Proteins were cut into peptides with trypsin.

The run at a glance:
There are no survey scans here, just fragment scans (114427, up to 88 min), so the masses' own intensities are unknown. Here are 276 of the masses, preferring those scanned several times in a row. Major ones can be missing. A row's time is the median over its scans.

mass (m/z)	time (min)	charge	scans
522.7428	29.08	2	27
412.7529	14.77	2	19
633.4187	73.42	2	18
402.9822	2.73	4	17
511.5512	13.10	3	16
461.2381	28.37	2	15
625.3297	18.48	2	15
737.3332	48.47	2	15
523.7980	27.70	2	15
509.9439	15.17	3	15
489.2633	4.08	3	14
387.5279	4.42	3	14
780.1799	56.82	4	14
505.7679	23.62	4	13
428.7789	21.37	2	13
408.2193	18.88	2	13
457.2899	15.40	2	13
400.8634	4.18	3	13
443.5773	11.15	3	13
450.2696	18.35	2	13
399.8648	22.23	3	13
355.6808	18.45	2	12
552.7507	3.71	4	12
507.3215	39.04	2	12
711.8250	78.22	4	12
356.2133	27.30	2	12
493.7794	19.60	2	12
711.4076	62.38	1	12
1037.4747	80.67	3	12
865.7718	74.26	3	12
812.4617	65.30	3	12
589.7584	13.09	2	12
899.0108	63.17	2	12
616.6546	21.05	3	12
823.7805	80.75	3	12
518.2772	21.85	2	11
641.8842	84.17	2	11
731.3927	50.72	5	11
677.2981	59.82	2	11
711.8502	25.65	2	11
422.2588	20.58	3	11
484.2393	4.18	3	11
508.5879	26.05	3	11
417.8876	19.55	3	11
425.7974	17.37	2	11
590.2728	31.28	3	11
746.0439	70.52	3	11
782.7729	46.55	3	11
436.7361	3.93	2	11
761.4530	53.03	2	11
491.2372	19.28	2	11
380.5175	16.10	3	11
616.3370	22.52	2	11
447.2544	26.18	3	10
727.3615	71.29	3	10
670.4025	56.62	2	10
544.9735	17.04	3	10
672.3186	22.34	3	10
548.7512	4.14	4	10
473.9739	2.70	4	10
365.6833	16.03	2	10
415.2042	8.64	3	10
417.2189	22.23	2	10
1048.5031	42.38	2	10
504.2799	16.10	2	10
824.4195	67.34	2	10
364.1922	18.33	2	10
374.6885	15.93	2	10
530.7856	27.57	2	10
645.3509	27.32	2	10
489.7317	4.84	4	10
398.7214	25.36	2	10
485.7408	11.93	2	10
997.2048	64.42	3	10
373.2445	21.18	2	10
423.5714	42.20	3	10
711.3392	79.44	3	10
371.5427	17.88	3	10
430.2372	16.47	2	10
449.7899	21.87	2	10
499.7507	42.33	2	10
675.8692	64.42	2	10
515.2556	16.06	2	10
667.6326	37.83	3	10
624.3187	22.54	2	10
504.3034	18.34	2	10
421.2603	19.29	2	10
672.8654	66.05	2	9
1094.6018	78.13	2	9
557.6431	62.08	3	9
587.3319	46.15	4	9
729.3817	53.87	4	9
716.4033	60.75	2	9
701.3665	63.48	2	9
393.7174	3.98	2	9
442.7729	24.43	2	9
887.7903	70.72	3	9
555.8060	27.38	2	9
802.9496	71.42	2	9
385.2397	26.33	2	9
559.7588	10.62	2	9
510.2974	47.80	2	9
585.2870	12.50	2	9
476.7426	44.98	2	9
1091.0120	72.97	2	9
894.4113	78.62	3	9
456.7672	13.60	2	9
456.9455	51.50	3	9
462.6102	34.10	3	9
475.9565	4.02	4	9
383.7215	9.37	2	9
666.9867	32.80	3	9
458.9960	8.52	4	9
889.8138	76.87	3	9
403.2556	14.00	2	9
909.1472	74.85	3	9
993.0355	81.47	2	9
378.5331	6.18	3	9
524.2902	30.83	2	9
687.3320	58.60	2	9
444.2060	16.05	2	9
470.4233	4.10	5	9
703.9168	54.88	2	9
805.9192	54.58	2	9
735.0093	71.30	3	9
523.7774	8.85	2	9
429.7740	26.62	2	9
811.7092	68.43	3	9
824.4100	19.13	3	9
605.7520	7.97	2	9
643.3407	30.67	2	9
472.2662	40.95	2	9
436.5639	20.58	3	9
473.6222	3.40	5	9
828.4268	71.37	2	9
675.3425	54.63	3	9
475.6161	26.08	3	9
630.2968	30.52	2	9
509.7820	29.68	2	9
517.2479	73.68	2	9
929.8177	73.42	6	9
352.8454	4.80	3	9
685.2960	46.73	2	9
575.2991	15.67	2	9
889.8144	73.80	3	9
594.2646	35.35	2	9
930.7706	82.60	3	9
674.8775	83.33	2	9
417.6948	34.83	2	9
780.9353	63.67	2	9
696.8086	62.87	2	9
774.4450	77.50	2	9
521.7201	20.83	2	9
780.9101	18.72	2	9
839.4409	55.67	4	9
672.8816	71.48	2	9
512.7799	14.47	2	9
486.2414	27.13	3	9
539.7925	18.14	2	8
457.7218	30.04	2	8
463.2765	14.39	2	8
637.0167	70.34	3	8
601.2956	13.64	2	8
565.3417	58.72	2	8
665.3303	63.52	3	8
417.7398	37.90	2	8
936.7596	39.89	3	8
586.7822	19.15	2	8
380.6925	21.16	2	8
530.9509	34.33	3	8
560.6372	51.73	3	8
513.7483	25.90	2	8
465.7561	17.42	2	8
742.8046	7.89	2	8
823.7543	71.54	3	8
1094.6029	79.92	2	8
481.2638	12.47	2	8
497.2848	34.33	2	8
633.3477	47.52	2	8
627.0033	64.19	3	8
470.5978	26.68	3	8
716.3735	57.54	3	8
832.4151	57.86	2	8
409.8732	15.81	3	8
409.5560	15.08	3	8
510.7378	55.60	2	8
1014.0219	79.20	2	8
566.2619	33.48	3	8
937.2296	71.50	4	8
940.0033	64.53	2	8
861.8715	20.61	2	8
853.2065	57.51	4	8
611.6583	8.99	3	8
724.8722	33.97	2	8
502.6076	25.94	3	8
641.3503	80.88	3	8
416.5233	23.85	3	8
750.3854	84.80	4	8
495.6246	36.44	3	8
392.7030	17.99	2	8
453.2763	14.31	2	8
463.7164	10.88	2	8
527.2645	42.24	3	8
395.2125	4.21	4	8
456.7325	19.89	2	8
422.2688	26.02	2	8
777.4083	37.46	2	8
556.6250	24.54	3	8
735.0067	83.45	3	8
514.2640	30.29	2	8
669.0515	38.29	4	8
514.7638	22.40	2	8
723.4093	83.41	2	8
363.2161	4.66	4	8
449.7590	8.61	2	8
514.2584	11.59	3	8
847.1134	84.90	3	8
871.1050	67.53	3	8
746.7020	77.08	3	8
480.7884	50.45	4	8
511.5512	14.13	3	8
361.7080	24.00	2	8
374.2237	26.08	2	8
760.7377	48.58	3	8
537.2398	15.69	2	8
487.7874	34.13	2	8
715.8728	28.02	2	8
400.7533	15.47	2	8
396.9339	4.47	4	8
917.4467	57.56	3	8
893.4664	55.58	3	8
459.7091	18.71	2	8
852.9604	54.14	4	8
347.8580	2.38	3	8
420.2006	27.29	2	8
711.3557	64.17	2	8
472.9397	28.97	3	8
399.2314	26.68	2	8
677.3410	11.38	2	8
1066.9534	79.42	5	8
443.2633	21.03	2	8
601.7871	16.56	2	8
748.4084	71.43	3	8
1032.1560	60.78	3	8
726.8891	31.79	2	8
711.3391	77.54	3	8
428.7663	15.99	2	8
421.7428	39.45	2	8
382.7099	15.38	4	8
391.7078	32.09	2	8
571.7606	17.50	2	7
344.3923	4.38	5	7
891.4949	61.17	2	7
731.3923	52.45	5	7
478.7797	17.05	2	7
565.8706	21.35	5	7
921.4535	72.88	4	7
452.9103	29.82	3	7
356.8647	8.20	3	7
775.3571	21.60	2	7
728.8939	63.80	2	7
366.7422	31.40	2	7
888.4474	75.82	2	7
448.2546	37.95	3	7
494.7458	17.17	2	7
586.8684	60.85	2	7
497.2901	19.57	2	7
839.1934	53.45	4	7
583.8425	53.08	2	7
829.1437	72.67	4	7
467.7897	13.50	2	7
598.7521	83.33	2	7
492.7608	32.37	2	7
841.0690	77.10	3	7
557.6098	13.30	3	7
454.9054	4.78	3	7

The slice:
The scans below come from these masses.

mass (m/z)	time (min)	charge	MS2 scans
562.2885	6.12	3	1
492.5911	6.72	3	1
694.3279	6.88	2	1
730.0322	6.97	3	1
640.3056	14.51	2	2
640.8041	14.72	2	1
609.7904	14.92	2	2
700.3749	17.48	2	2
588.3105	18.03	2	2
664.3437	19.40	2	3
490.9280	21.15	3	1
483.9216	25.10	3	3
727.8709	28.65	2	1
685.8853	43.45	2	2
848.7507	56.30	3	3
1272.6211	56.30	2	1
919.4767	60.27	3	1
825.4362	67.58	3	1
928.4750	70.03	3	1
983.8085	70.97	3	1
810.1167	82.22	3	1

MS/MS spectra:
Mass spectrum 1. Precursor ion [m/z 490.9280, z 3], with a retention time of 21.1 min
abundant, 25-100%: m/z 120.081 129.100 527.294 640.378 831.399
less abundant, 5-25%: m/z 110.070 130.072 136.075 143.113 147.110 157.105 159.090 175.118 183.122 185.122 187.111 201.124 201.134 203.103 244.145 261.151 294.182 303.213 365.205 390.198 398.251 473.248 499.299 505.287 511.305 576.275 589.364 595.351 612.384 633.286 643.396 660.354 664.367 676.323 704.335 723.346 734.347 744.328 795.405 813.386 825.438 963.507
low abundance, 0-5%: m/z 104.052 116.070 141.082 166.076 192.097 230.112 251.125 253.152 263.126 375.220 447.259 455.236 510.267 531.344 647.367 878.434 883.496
Proposed peptide: RLAGELPTGWENK
P(correct): 99%
Lower-ranked matches: none
Identified fragments: 390.198 is y3; 576.275 is y4; 734.347 is y6; 831.399 is y7; 398.251 is b4; 527.294 is b5; 640.378 is b6; 813.386 is y7-H2O; 510.267 is b5-NH3; 499.299 is a5; 612.384 is a6; 159.090 is Imm-W

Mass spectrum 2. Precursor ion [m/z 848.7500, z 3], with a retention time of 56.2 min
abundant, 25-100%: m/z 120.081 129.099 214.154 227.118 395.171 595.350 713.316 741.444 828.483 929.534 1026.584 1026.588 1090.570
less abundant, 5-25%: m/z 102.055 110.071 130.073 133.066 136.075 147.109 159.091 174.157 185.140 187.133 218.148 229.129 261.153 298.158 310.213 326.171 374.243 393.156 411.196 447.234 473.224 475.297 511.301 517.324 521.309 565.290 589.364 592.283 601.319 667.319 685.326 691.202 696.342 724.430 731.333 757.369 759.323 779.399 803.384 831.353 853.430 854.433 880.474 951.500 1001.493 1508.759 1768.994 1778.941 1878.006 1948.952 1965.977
Proposed peptide: QLPEVTEGFASDDEPTSPAELLAK
P(correct): 90%
Lower-ranked matches: none
Identified fragments: 218.148 is y2; 741.444 is y7; 828.483 is y8; 929.534 is y9; 1026.584 is y10; 854.433 is b8; 1001.493 is b9; 724.430 is y7-NH3; 779.399 is b7-H2O; 214.154 is a2; 326.171 is PEV internal; 102.055 is Imm-E; 120.081 is Imm-F

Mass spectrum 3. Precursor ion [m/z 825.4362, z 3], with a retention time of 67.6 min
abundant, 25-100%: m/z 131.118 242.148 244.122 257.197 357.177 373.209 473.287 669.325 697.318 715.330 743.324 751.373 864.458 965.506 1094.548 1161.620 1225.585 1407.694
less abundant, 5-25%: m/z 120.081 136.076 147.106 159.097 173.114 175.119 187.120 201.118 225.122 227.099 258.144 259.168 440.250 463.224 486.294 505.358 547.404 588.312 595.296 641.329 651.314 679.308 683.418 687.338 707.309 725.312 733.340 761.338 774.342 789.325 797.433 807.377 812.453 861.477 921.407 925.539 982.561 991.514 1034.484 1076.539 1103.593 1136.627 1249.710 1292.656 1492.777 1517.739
Proposed peptide: TGKPLSVELGPGLMETIYDGIQR
P(correct): 99%
Lower-ranked matches: none
Identified fragments: 175.119 is y1; 473.287 is y4; 588.312 is y5; 751.373 is y6; 864.458 is y7; 965.506 is y8; 1094.548 is y9; 1225.585 is y10; 683.418 is b7; 812.453 is b8; 925.539 is b9; 982.561 is b10; 1136.627 is b12; 1249.710 is b13; 1076.539 is y9-H2O; 1492.777 is b15-NH3; 136.076 is Imm-Y

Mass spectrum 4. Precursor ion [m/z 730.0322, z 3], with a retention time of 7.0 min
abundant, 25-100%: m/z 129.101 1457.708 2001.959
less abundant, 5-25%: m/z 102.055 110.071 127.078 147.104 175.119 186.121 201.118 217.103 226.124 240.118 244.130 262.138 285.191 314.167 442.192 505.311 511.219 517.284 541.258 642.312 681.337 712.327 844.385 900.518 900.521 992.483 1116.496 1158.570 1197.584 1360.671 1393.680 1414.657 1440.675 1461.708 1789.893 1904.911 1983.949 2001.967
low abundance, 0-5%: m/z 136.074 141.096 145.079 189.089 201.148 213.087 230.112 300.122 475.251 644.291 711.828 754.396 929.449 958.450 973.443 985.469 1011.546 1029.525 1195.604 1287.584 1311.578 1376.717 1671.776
Proposed peptide: GKPDTQVTSDEEPSKLNVDK as its M+1 isotope
P(correct): 90%
Lower-ranked matches: none
Identified fragments: 262.138 is y2; 475.251 is y4; 900.518 is y8; 1360.671 is y12; 1461.708 is y13; 1789.893 is y16; 1904.911 is y17; 2001.959 is y18; 186.121 is b2; 1287.584 is b12; 644.291 is b12++; 244.130 is y2-H2O; 1011.546 is y9-H2O; 1983.949 is y18-H2O; 992.483 is y18-H2O++; 442.192 is PDTQ internal; 642.312 is PDTQVT internal; 102.055 is Imm-E

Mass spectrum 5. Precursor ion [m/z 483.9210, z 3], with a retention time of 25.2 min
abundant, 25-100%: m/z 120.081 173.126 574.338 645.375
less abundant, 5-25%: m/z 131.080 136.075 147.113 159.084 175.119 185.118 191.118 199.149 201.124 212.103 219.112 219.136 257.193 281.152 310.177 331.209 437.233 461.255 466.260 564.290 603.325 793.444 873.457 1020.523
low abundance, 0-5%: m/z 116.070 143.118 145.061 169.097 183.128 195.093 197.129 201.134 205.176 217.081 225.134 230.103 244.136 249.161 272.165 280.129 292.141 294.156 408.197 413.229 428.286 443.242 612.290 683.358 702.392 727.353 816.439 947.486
Proposed peptide: SIASAFGNVHGVYK
P(correct): 99%
Lower-ranked matches: none
Identified fragments: 147.113 is y1; 310.177 is y2; 466.260 is y4; 603.325 is y5; 702.392 is y6; 816.439 is y7; 873.457 is y8; 437.233 is y8++; 1020.523 is y9; 201.124 is b2; 272.165 is b3; 173.126 is a2; 191.118 is AF-CO internal; 219.112 is AF internal; 294.156 is VHG internal; 408.197 is GNVH internal; 120.081 is Imm-F; 136.075 is Imm-Y

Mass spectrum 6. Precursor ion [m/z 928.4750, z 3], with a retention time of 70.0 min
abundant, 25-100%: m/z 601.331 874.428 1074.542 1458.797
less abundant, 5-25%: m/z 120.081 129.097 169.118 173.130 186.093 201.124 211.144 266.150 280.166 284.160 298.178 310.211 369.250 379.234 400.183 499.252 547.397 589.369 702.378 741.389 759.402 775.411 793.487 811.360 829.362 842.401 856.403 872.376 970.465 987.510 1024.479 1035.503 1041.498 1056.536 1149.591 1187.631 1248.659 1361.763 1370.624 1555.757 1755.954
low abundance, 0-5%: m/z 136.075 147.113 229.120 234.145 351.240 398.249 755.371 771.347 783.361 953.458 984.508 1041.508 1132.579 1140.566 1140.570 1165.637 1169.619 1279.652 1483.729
Proposed peptide: ANVDVTNQQAVDDLLLSLDGTPNK(fo)SK
P(correct): 90%
Lower-ranked matches: none
Identified fragments: 147.113 is y1; 234.145 is y2; 601.331 is y5; 702.378 is y6; 759.402 is y7; 874.428 is y8; 987.510 is y9; 1074.542 is y10; 1187.631 is y11; 400.183 is b4; 499.252 is b5; 842.401 is b8; 970.465 is b9; 1041.498 is b10; 1140.566 is b11; 1370.624 is b13; 741.389 is y7-H2O; 1056.536 is y10-H2O; 1169.619 is y11-H2O; 1024.479 is b10-NH3

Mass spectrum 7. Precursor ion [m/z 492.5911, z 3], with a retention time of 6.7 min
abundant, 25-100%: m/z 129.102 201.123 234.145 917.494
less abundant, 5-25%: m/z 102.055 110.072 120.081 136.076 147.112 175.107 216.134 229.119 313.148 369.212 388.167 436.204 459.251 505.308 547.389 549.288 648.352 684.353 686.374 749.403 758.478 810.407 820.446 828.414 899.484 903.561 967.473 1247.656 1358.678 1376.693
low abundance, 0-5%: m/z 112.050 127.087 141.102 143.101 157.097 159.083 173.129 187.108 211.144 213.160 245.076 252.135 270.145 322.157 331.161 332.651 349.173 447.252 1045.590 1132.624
Proposed peptide: VEDSKPATVLSDSK
P(correct): 99%
Lower-ranked matches: none
Identified fragments: 147.112 is y1; 234.145 is y2; 349.173 is y3; 436.204 is y4; 549.288 is y5; 648.352 is y6; 749.403 is y7; 820.446 is y8; 917.494 is y9; 459.251 is y9++; 1045.590 is y10; 1132.624 is y11; 1247.656 is y12; 1376.693 is y13; 229.119 is b2; 828.414 is b8; 129.102 is y1-H2O; 216.134 is y2-H2O; 331.161 is y3-H2O; 899.484 is y9-H2O; 1358.678 is y13-H2O; 810.407 is b8-H2O; 201.123 is a2; 213.160 is VL internal; 245.076 is ED internal; 252.135 is PAT-H2O internal; 270.145 is PAT internal; 369.212 is PATV internal; 102.055 is Imm-E

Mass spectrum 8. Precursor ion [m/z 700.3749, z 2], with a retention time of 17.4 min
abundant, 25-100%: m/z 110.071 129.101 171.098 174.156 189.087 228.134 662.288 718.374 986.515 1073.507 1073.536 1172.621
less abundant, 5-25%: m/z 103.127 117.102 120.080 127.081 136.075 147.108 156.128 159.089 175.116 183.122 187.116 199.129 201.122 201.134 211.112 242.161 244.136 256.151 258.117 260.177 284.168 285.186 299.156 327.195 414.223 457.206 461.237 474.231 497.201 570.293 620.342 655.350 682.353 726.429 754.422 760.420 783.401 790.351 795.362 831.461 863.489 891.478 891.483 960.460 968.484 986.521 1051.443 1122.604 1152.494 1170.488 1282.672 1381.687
Proposed peptide: VQVSPEVSIQEGK
P(correct): 90%
Lower-ranked matches: none
Identified fragments: 461.237 is y4; 760.420 is y7; 986.515 is y9; 1073.536 is y10; 1172.621 is y11; 228.134 is b2; 129.101 is y1-H2O; 1282.672 is y12-H2O

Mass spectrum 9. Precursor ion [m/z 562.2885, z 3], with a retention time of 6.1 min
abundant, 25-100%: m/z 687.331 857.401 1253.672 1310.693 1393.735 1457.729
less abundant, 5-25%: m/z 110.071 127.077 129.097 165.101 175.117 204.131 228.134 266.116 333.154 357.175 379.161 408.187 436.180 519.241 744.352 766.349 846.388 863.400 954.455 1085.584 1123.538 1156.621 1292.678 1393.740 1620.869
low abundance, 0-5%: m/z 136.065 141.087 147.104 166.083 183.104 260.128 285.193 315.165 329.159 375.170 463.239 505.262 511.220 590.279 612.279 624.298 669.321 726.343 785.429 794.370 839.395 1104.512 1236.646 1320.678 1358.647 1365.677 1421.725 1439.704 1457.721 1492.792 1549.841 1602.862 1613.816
Proposed peptide: AGVM(ox)GPAGSRGATGPAGVR
P(correct): 90%
Lower-ranked matches: none
Identified fragments: 175.117 is y1; 785.429 is y9; 1085.584 is y12; 1156.621 is y13; 1253.672 is y14; 1310.693 is y15; 1457.729 is y16; 1613.816 is y18; 228.134 is b3; 375.170 is b4; 1236.646 is y14-NH3; 1292.678 is y15-H2O; 1393.735 is y16-CH4SO; 1492.792 is y17-CH4SO; 669.321 is b16-NH3++

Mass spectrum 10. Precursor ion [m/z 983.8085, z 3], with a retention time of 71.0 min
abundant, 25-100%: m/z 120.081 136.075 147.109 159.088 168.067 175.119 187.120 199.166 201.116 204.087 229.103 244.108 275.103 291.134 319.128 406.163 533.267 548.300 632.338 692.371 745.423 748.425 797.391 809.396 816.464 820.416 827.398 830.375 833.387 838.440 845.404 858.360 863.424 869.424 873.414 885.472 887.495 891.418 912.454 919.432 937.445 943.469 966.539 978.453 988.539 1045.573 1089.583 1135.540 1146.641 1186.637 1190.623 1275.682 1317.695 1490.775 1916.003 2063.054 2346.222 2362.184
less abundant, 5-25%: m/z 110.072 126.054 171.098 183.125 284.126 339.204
Proposed peptide: LSEGEADLYLDQYNFTTTAAIVGSVDR as its M+1 isotope
P(correct): 60%
Lower-ranked matches: ISEGEADLYLDQYNFTTTAAIVGSVDR as its M+1 isotope (prob. 15%); LSEGEADLYLDQYN(deam)FTTTAAIVGSVDR (prob. 10%)
Identified fragments, taking the likeliest candidate: 175.119 is y1; 533.267 is y5; 632.338 is y6; 745.423 is y7; 816.464 is y8; 887.495 is y9; 988.539 is y10; 1089.583 is y11; 1190.623 is y12; 2362.184 is y21; 978.453 is b9; 863.424 is y16-NH3++; 120.081 is Imm-F; 136.075 is Imm-Y

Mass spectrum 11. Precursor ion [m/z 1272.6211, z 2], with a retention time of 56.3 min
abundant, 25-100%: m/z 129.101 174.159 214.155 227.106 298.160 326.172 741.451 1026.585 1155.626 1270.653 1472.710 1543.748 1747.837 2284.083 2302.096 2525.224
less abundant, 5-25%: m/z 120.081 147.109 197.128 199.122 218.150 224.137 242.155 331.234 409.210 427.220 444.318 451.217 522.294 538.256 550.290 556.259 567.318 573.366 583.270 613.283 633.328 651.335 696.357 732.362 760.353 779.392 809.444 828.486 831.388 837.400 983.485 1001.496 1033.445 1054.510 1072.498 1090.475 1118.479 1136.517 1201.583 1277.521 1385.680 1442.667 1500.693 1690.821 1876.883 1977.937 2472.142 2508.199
Same neutral mass as scan 2, in a different charge state and at about the same time. Recurring here: scan 2's b9, y2, y7, y8 and y10.
Proposed peptide: QLPEVTEGFASDDEPTSPAELLAK
P(correct): 99%
Lower-ranked matches: none
Identified fragments: 218.150 is y2; 331.234 is y3; 444.318 is y4; 573.366 is y5; 741.451 is y7; 828.486 is y8; 1026.585 is y10; 1155.626 is y11; 1270.653 is y12; 1385.680 is y13; 1472.710 is y14; 1543.748 is y15; 1690.821 is y16; 1747.837 is y17; 1876.883 is y18; 1977.937 is y19; 567.318 is b5; 1001.496 is b9; 129.101 is y1-H2O; 224.137 is b2-H2O; 451.217 is b4-NH3; 550.290 is b5-NH3; 651.335 is b6-NH3; 779.392 is b7-H2O; 837.400 is b8-NH3; 983.485 is b9-H2O; 214.155 is a2; 326.172 is PEV internal; 427.220 is PEVT internal; 556.259 is PEVTE internal; 583.270 is PTSPAE internal; 613.283 is PEVTEG internal; 120.081 is Imm-F

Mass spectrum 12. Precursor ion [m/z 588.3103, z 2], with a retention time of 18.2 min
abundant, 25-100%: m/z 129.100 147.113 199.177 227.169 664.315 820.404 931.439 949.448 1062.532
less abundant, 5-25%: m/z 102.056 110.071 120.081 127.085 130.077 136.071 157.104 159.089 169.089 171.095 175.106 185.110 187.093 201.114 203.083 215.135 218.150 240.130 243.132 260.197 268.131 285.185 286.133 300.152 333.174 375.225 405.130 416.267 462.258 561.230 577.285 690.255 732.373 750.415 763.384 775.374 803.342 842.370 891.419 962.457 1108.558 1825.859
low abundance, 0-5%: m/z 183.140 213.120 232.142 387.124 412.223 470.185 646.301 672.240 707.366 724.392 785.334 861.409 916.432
Proposed peptide: ILEGVSDSDIK
P(correct): 99%
Lower-ranked matches: none
Identified fragments: 147.113 is y1; 260.197 is y2; 375.225 is y3; 462.258 is y4; 577.285 is y5; 664.315 is y6; 763.384 is y7; 820.404 is y8; 949.448 is y9; 1062.532 is y10; 916.432 is b9; 646.301 is y6-H2O; 931.439 is y9-H2O; 199.177 is a2; 102.056 is Imm-E

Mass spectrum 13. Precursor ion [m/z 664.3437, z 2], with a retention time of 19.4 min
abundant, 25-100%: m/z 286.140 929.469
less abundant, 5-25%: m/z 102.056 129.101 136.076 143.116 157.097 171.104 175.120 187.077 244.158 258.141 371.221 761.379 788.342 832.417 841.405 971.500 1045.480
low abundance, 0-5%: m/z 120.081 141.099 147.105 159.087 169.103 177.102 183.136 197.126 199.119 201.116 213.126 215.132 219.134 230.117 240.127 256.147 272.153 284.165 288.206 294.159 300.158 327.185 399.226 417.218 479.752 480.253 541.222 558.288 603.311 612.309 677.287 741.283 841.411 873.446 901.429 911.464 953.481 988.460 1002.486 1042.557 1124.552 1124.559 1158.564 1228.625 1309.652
Proposed peptide: VGEIPASAGEELR
P(correct): 99%
Lower-ranked matches: none
Identified fragments: 175.120 is y1; 288.206 is y2; 603.311 is y5; 761.379 is y7; 832.417 is y8; 929.469 is y9; 1042.557 is y10; 1228.625 is y12; 157.097 is b2; 286.140 is b3; 399.226 is b4; 911.464 is b10; 129.101 is a2; 258.141 is a3; 300.158 is GEI internal; 102.056 is Imm-E

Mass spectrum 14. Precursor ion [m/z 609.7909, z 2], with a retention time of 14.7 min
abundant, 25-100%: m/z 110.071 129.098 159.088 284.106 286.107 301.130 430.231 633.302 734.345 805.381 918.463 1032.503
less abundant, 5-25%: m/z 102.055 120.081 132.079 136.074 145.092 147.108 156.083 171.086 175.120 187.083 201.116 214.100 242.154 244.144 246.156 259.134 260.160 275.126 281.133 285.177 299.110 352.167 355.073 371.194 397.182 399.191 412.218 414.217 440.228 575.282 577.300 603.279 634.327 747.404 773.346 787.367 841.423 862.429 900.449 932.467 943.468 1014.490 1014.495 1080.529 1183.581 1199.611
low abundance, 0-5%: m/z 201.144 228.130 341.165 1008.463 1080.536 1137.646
Proposed peptide: WNLATGNSEAR
P(correct): 90%
Lower-ranked matches: none
Identified fragments: 175.120 is y1; 246.156 is y2; 633.302 is y6; 734.345 is y7; 805.381 is y8; 918.463 is y9; 1032.503 is y10; 301.130 is b2; 414.217 is b3; 787.367 is y8-H2O; 900.449 is y9-H2O; 1014.495 is y10-H2O; 284.106 is b2-NH3; 397.182 is b3-NH3; 102.055 is Imm-E

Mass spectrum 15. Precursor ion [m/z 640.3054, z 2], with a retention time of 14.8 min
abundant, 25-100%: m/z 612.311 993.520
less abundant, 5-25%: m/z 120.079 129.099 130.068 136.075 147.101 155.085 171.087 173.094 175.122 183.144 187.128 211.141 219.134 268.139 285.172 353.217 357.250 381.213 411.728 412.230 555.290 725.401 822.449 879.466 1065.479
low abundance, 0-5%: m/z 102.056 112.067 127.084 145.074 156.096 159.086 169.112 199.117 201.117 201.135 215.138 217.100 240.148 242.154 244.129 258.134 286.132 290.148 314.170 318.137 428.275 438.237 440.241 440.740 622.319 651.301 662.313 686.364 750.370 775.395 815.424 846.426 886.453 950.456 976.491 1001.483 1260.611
Proposed peptide: LTDAEVDEM(ox)LK
P(correct): 90%
Lower-ranked matches: none
Identified fragments: 651.301 is y5; 750.370 is y6; 950.456 is y8; 1065.479 is y9; 215.138 is b2; 886.453 is y8-CH4SO; 1001.483 is y9-CH4SO; 102.056 is Imm-E

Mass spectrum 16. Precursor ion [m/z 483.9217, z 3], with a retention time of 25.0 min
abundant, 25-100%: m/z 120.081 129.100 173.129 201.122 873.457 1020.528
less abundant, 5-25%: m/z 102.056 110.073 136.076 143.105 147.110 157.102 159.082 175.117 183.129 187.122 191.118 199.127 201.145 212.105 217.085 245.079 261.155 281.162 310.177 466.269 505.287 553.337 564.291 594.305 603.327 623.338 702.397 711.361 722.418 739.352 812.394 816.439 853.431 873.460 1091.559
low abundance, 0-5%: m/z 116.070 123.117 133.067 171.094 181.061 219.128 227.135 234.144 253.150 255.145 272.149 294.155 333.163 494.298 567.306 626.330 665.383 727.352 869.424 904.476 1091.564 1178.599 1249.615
Same precursor as scan 5 and at about the same time. The peaks in common include scan 5's y1, y2, y4, y5, y6, y7, y8 and y9.
Proposed peptide: SIASAFGNVHGVYK
P(correct): 99%
Lower-ranked matches: none
Identified fragments: 147.110 is y1; 310.177 is y2; 466.269 is y4; 603.327 is y5; 702.397 is y6; 816.439 is y7; 873.457 is y8; 1020.528 is y9; 1091.564 is y10; 1178.599 is y11; 201.122 is b2; 173.129 is a2; 294.155 is VHG internal; 110.073 is Imm-H; 120.081 is Imm-F; 136.076 is Imm-Y

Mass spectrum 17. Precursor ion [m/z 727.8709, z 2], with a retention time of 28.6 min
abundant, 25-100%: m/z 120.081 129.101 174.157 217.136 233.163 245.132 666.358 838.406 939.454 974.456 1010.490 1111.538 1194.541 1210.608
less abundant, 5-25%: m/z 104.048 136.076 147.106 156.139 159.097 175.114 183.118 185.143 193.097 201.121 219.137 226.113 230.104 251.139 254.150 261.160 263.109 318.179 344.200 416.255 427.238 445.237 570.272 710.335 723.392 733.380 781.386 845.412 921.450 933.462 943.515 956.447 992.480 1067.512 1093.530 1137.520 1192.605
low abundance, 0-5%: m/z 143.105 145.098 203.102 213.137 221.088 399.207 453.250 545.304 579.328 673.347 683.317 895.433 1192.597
Proposed peptide: MIVTATGDSTFVGR
P(correct): 99%
Lower-ranked matches: none
Identified fragments: 579.328 is y5; 666.358 is y6; 781.386 is y7; 838.406 is y8; 939.454 is y9; 1010.490 is y10; 1111.538 is y11; 1210.608 is y12; 245.132 is b2; 344.200 is b3; 921.450 is y9-H2O; 992.480 is y10-H2O; 1093.530 is y11-H2O; 1192.597 is y12-H2O; 427.238 is b4-H2O; 217.136 is a2; 120.081 is Imm-F

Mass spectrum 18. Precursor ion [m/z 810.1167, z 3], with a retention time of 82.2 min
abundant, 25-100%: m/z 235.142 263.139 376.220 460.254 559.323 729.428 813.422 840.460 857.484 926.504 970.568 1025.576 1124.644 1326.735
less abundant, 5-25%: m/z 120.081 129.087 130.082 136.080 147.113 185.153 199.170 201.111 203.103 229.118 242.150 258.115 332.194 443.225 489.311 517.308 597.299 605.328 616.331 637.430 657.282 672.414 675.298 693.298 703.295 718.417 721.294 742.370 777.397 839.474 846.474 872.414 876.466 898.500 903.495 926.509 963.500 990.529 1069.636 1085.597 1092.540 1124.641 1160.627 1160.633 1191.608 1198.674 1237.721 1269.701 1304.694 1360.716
Proposed peptide: ALTRGEGQLVVLVESVTEEAISK
P(correct): 90%
Lower-ranked matches: none
Identified fragments: 147.113 is y1; 777.397 is y7; 876.466 is y8; 963.500 is y9; 1092.540 is y10; 1191.608 is y11; 1304.694 is y12; 813.422 is b8; 926.504 is b9; 1025.576 is b10; 1124.641 is b11; 1237.721 is b12
Probably mixed in: YVLITGAGAGSIGAEVLQGLVQGGAK/3 at m/z 810.45, with 263.139 is b2; 332.194 is y4; 376.220 is b3; 460.254 is y5; 559.323 is y6; 718.417 is b7; 729.428 is y8; 846.474 is b9; 857.484 is y9; 903.495 is b10; 970.568 is y10; 990.529 is b11; 1069.636 is y11; 1160.627 is b13; 1198.674 is y12; 1326.735 is y14; 1360.716 is b15

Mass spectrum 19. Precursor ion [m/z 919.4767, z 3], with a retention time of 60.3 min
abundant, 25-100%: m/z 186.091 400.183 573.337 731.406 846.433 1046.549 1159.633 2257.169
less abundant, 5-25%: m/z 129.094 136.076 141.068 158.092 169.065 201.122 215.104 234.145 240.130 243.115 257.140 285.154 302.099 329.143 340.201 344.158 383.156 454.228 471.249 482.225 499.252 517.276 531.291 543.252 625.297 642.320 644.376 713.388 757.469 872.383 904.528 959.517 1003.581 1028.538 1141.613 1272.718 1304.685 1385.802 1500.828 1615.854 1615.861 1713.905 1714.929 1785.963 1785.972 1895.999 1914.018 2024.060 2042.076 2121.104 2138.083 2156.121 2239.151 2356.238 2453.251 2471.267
Proposed peptide: ANVDVTNQQAVDDLLLSLDGTPNKSK as its M+1 isotope
P(correct): 99%
Lower-ranked matches: none
Identified fragments: 234.145 is y2; 573.337 is y5; 731.406 is y7; 846.433 is y8; 959.517 is y9; 1046.549 is y10; 1159.633 is y11; 1272.718 is y12; 1385.802 is y13; 1500.828 is y14; 1615.854 is y15; 1714.929 is y16; 1785.963 is y17; 1914.018 is y18; 2042.076 is y19; 2156.121 is y20; 2257.169 is y21; 2356.238 is y22; 2471.267 is y23; 285.154 is b3; 400.183 is b4; 499.252 is b5; 713.388 is y7-H2O; 1028.538 is y10-H2O; 1141.613 is y11-H2O; 1895.999 is y18-H2O; 2024.060 is y19-H2O; 2239.151 is y21-H2O; 2453.251 is y23-H2O; 383.156 is b4-NH3; 482.225 is b5-NH3; 158.092 is a2; 201.122 is VT internal; 215.104 is VD internal; 340.201 is PNK internal; 344.158 is TNQ internal

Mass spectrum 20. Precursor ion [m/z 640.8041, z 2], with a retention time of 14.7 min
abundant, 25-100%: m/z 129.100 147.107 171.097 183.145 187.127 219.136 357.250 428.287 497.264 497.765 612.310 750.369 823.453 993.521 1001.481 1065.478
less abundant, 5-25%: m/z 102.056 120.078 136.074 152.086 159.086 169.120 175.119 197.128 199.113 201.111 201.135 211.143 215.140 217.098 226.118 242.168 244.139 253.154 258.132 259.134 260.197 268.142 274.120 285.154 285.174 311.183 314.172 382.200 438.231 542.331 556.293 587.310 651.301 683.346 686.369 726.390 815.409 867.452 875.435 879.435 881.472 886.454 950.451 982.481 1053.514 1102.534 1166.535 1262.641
Proposed peptide: LTDAEVDEM(ox)LK as its M+1 isotope
P(correct): 80%
Lower-ranked matches: none
Identified fragments: 260.197 is y2; 651.301 is y5; 750.369 is y6; 950.451 is y8; 1065.478 is y9; 1166.535 is y10; 215.140 is b2; 686.369 is y6-CH4SO; 886.454 is y8-CH4SO; 1001.481 is y9-CH4SO; 1102.534 is y10-CH4SO; 197.128 is b2-H2O; 102.056 is Imm-E

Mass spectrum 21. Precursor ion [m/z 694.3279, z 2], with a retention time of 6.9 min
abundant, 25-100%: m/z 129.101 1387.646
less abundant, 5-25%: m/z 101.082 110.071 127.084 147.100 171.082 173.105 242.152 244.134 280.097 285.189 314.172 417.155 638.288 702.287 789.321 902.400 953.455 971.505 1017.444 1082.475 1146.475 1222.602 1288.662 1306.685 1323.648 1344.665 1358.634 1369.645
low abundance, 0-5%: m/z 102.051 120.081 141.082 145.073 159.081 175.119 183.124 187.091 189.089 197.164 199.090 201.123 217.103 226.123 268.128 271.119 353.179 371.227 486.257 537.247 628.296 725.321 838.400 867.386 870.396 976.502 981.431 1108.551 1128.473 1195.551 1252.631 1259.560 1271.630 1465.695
Proposed peptide: KLEDLSPSTHNM(ox)
P(correct): 99%
Lower-ranked matches: none
Identified fragments: 280.097 is y2; 417.155 is y3; 702.287 is y6; 789.321 is y7; 902.400 is y8; 1146.475 is y10; 1259.560 is y11; 371.227 is b3; 486.257 is b4; 971.505 is b9; 1222.602 is b11; 638.288 is y6-CH4SO; 725.321 is y7-CH4SO; 1082.475 is y10-CH4SO; 1128.473 is y10-H2O; 1387.646 is p; 110.071 is Imm-H

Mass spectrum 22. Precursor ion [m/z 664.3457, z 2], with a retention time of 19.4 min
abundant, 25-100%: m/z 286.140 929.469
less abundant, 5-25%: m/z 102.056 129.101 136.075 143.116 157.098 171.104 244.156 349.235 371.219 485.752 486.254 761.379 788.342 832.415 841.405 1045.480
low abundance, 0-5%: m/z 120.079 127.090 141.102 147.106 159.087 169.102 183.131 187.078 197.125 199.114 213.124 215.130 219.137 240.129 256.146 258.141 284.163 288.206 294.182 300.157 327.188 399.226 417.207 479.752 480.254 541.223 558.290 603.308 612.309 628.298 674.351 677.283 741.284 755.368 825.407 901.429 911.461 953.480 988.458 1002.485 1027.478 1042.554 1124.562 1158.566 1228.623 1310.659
Same precursor as scan 13 and at about the same time. Shared peaks include scan 13's b10, y2, y5, y7, y8, y9, y10 and y12.
Proposed peptide: VGEIPASAGEELR
P(correct): 99%
Lower-ranked matches: none
Identified fragments: 288.206 is y2; 603.308 is y5; 674.351 is y6; 761.379 is y7; 832.415 is y8; 929.469 is y9; 1042.554 is y10; 1228.623 is y12; 157.098 is b2; 286.140 is b3; 399.226 is b4; 911.461 is b10; 129.101 is a2; 258.141 is a3; 300.157 is GEI internal; 102.056 is Imm-E

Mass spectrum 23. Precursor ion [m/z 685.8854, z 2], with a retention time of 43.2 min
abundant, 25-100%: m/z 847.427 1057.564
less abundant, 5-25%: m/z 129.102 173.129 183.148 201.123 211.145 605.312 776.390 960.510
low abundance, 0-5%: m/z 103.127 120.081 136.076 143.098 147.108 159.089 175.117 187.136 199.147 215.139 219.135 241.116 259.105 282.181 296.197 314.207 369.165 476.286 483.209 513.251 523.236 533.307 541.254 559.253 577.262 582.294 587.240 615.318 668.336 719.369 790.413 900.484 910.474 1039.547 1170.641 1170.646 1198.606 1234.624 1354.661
Proposed peptide: SLLPLAGNESTLR
P(correct): 99%
Lower-ranked matches: none
Identified fragments: 175.117 is y1; 476.286 is y4; 719.369 is y6; 776.390 is y7; 847.427 is y8; 960.510 is y9; 1057.564 is y10; 1170.646 is y11; 201.123 is b2; 314.207 is b3; 1039.547 is y10-H2O; 296.197 is b3-H2O; 173.129 is a2; 183.148 is LP-CO internal; 211.145 is LP internal; 215.139 is TL internal; 282.181 is PLA internal

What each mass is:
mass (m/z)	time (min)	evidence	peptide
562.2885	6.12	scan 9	AGVM(ox)GPAGSRGATGPAGVR
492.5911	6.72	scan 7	VEDSKPATVLSDSK
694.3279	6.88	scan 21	KLEDLSPSTHNM(ox)
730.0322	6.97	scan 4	GKPDTQVTSDEEPSKLNVDK as its M+1 isotope
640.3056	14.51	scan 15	LTDAEVDEM(ox)LK
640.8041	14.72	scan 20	LTDAEVDEM(ox)LK as its M+1 isotope (uncertain)
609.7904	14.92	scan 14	WNLATGNSEAR
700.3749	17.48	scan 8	VQVSPEVSIQEGK
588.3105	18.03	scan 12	ILEGVSDSDIK
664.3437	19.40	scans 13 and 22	VGEIPASAGEELR
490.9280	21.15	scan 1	RLAGELPTGWENK
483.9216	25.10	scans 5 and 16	SIASAFGNVHGVYK
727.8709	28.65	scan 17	MIVTATGDSTFVGR
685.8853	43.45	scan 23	SLLPLAGNESTLR
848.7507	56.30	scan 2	QLPEVTEGFASDDEPTSPAELLAK
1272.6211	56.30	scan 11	QLPEVTEGFASDDEPTSPAELLAK
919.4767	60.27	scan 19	ANVDVTNQQAVDDLLLSLDGTPNKSK as its M+1 isotope
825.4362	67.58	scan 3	TGKPLSVELGPGLMETIYDGIQR
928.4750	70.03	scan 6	ANVDVTNQQAVDDLLLSLDGTPNK(fo)SK
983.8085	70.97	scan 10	LSEGEADLYLDQYNFTTTAAIVGSVDR as its M+1 isotope (I or L uncertain)
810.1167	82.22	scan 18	ALTRGEGQLVVLVESVTEEAISK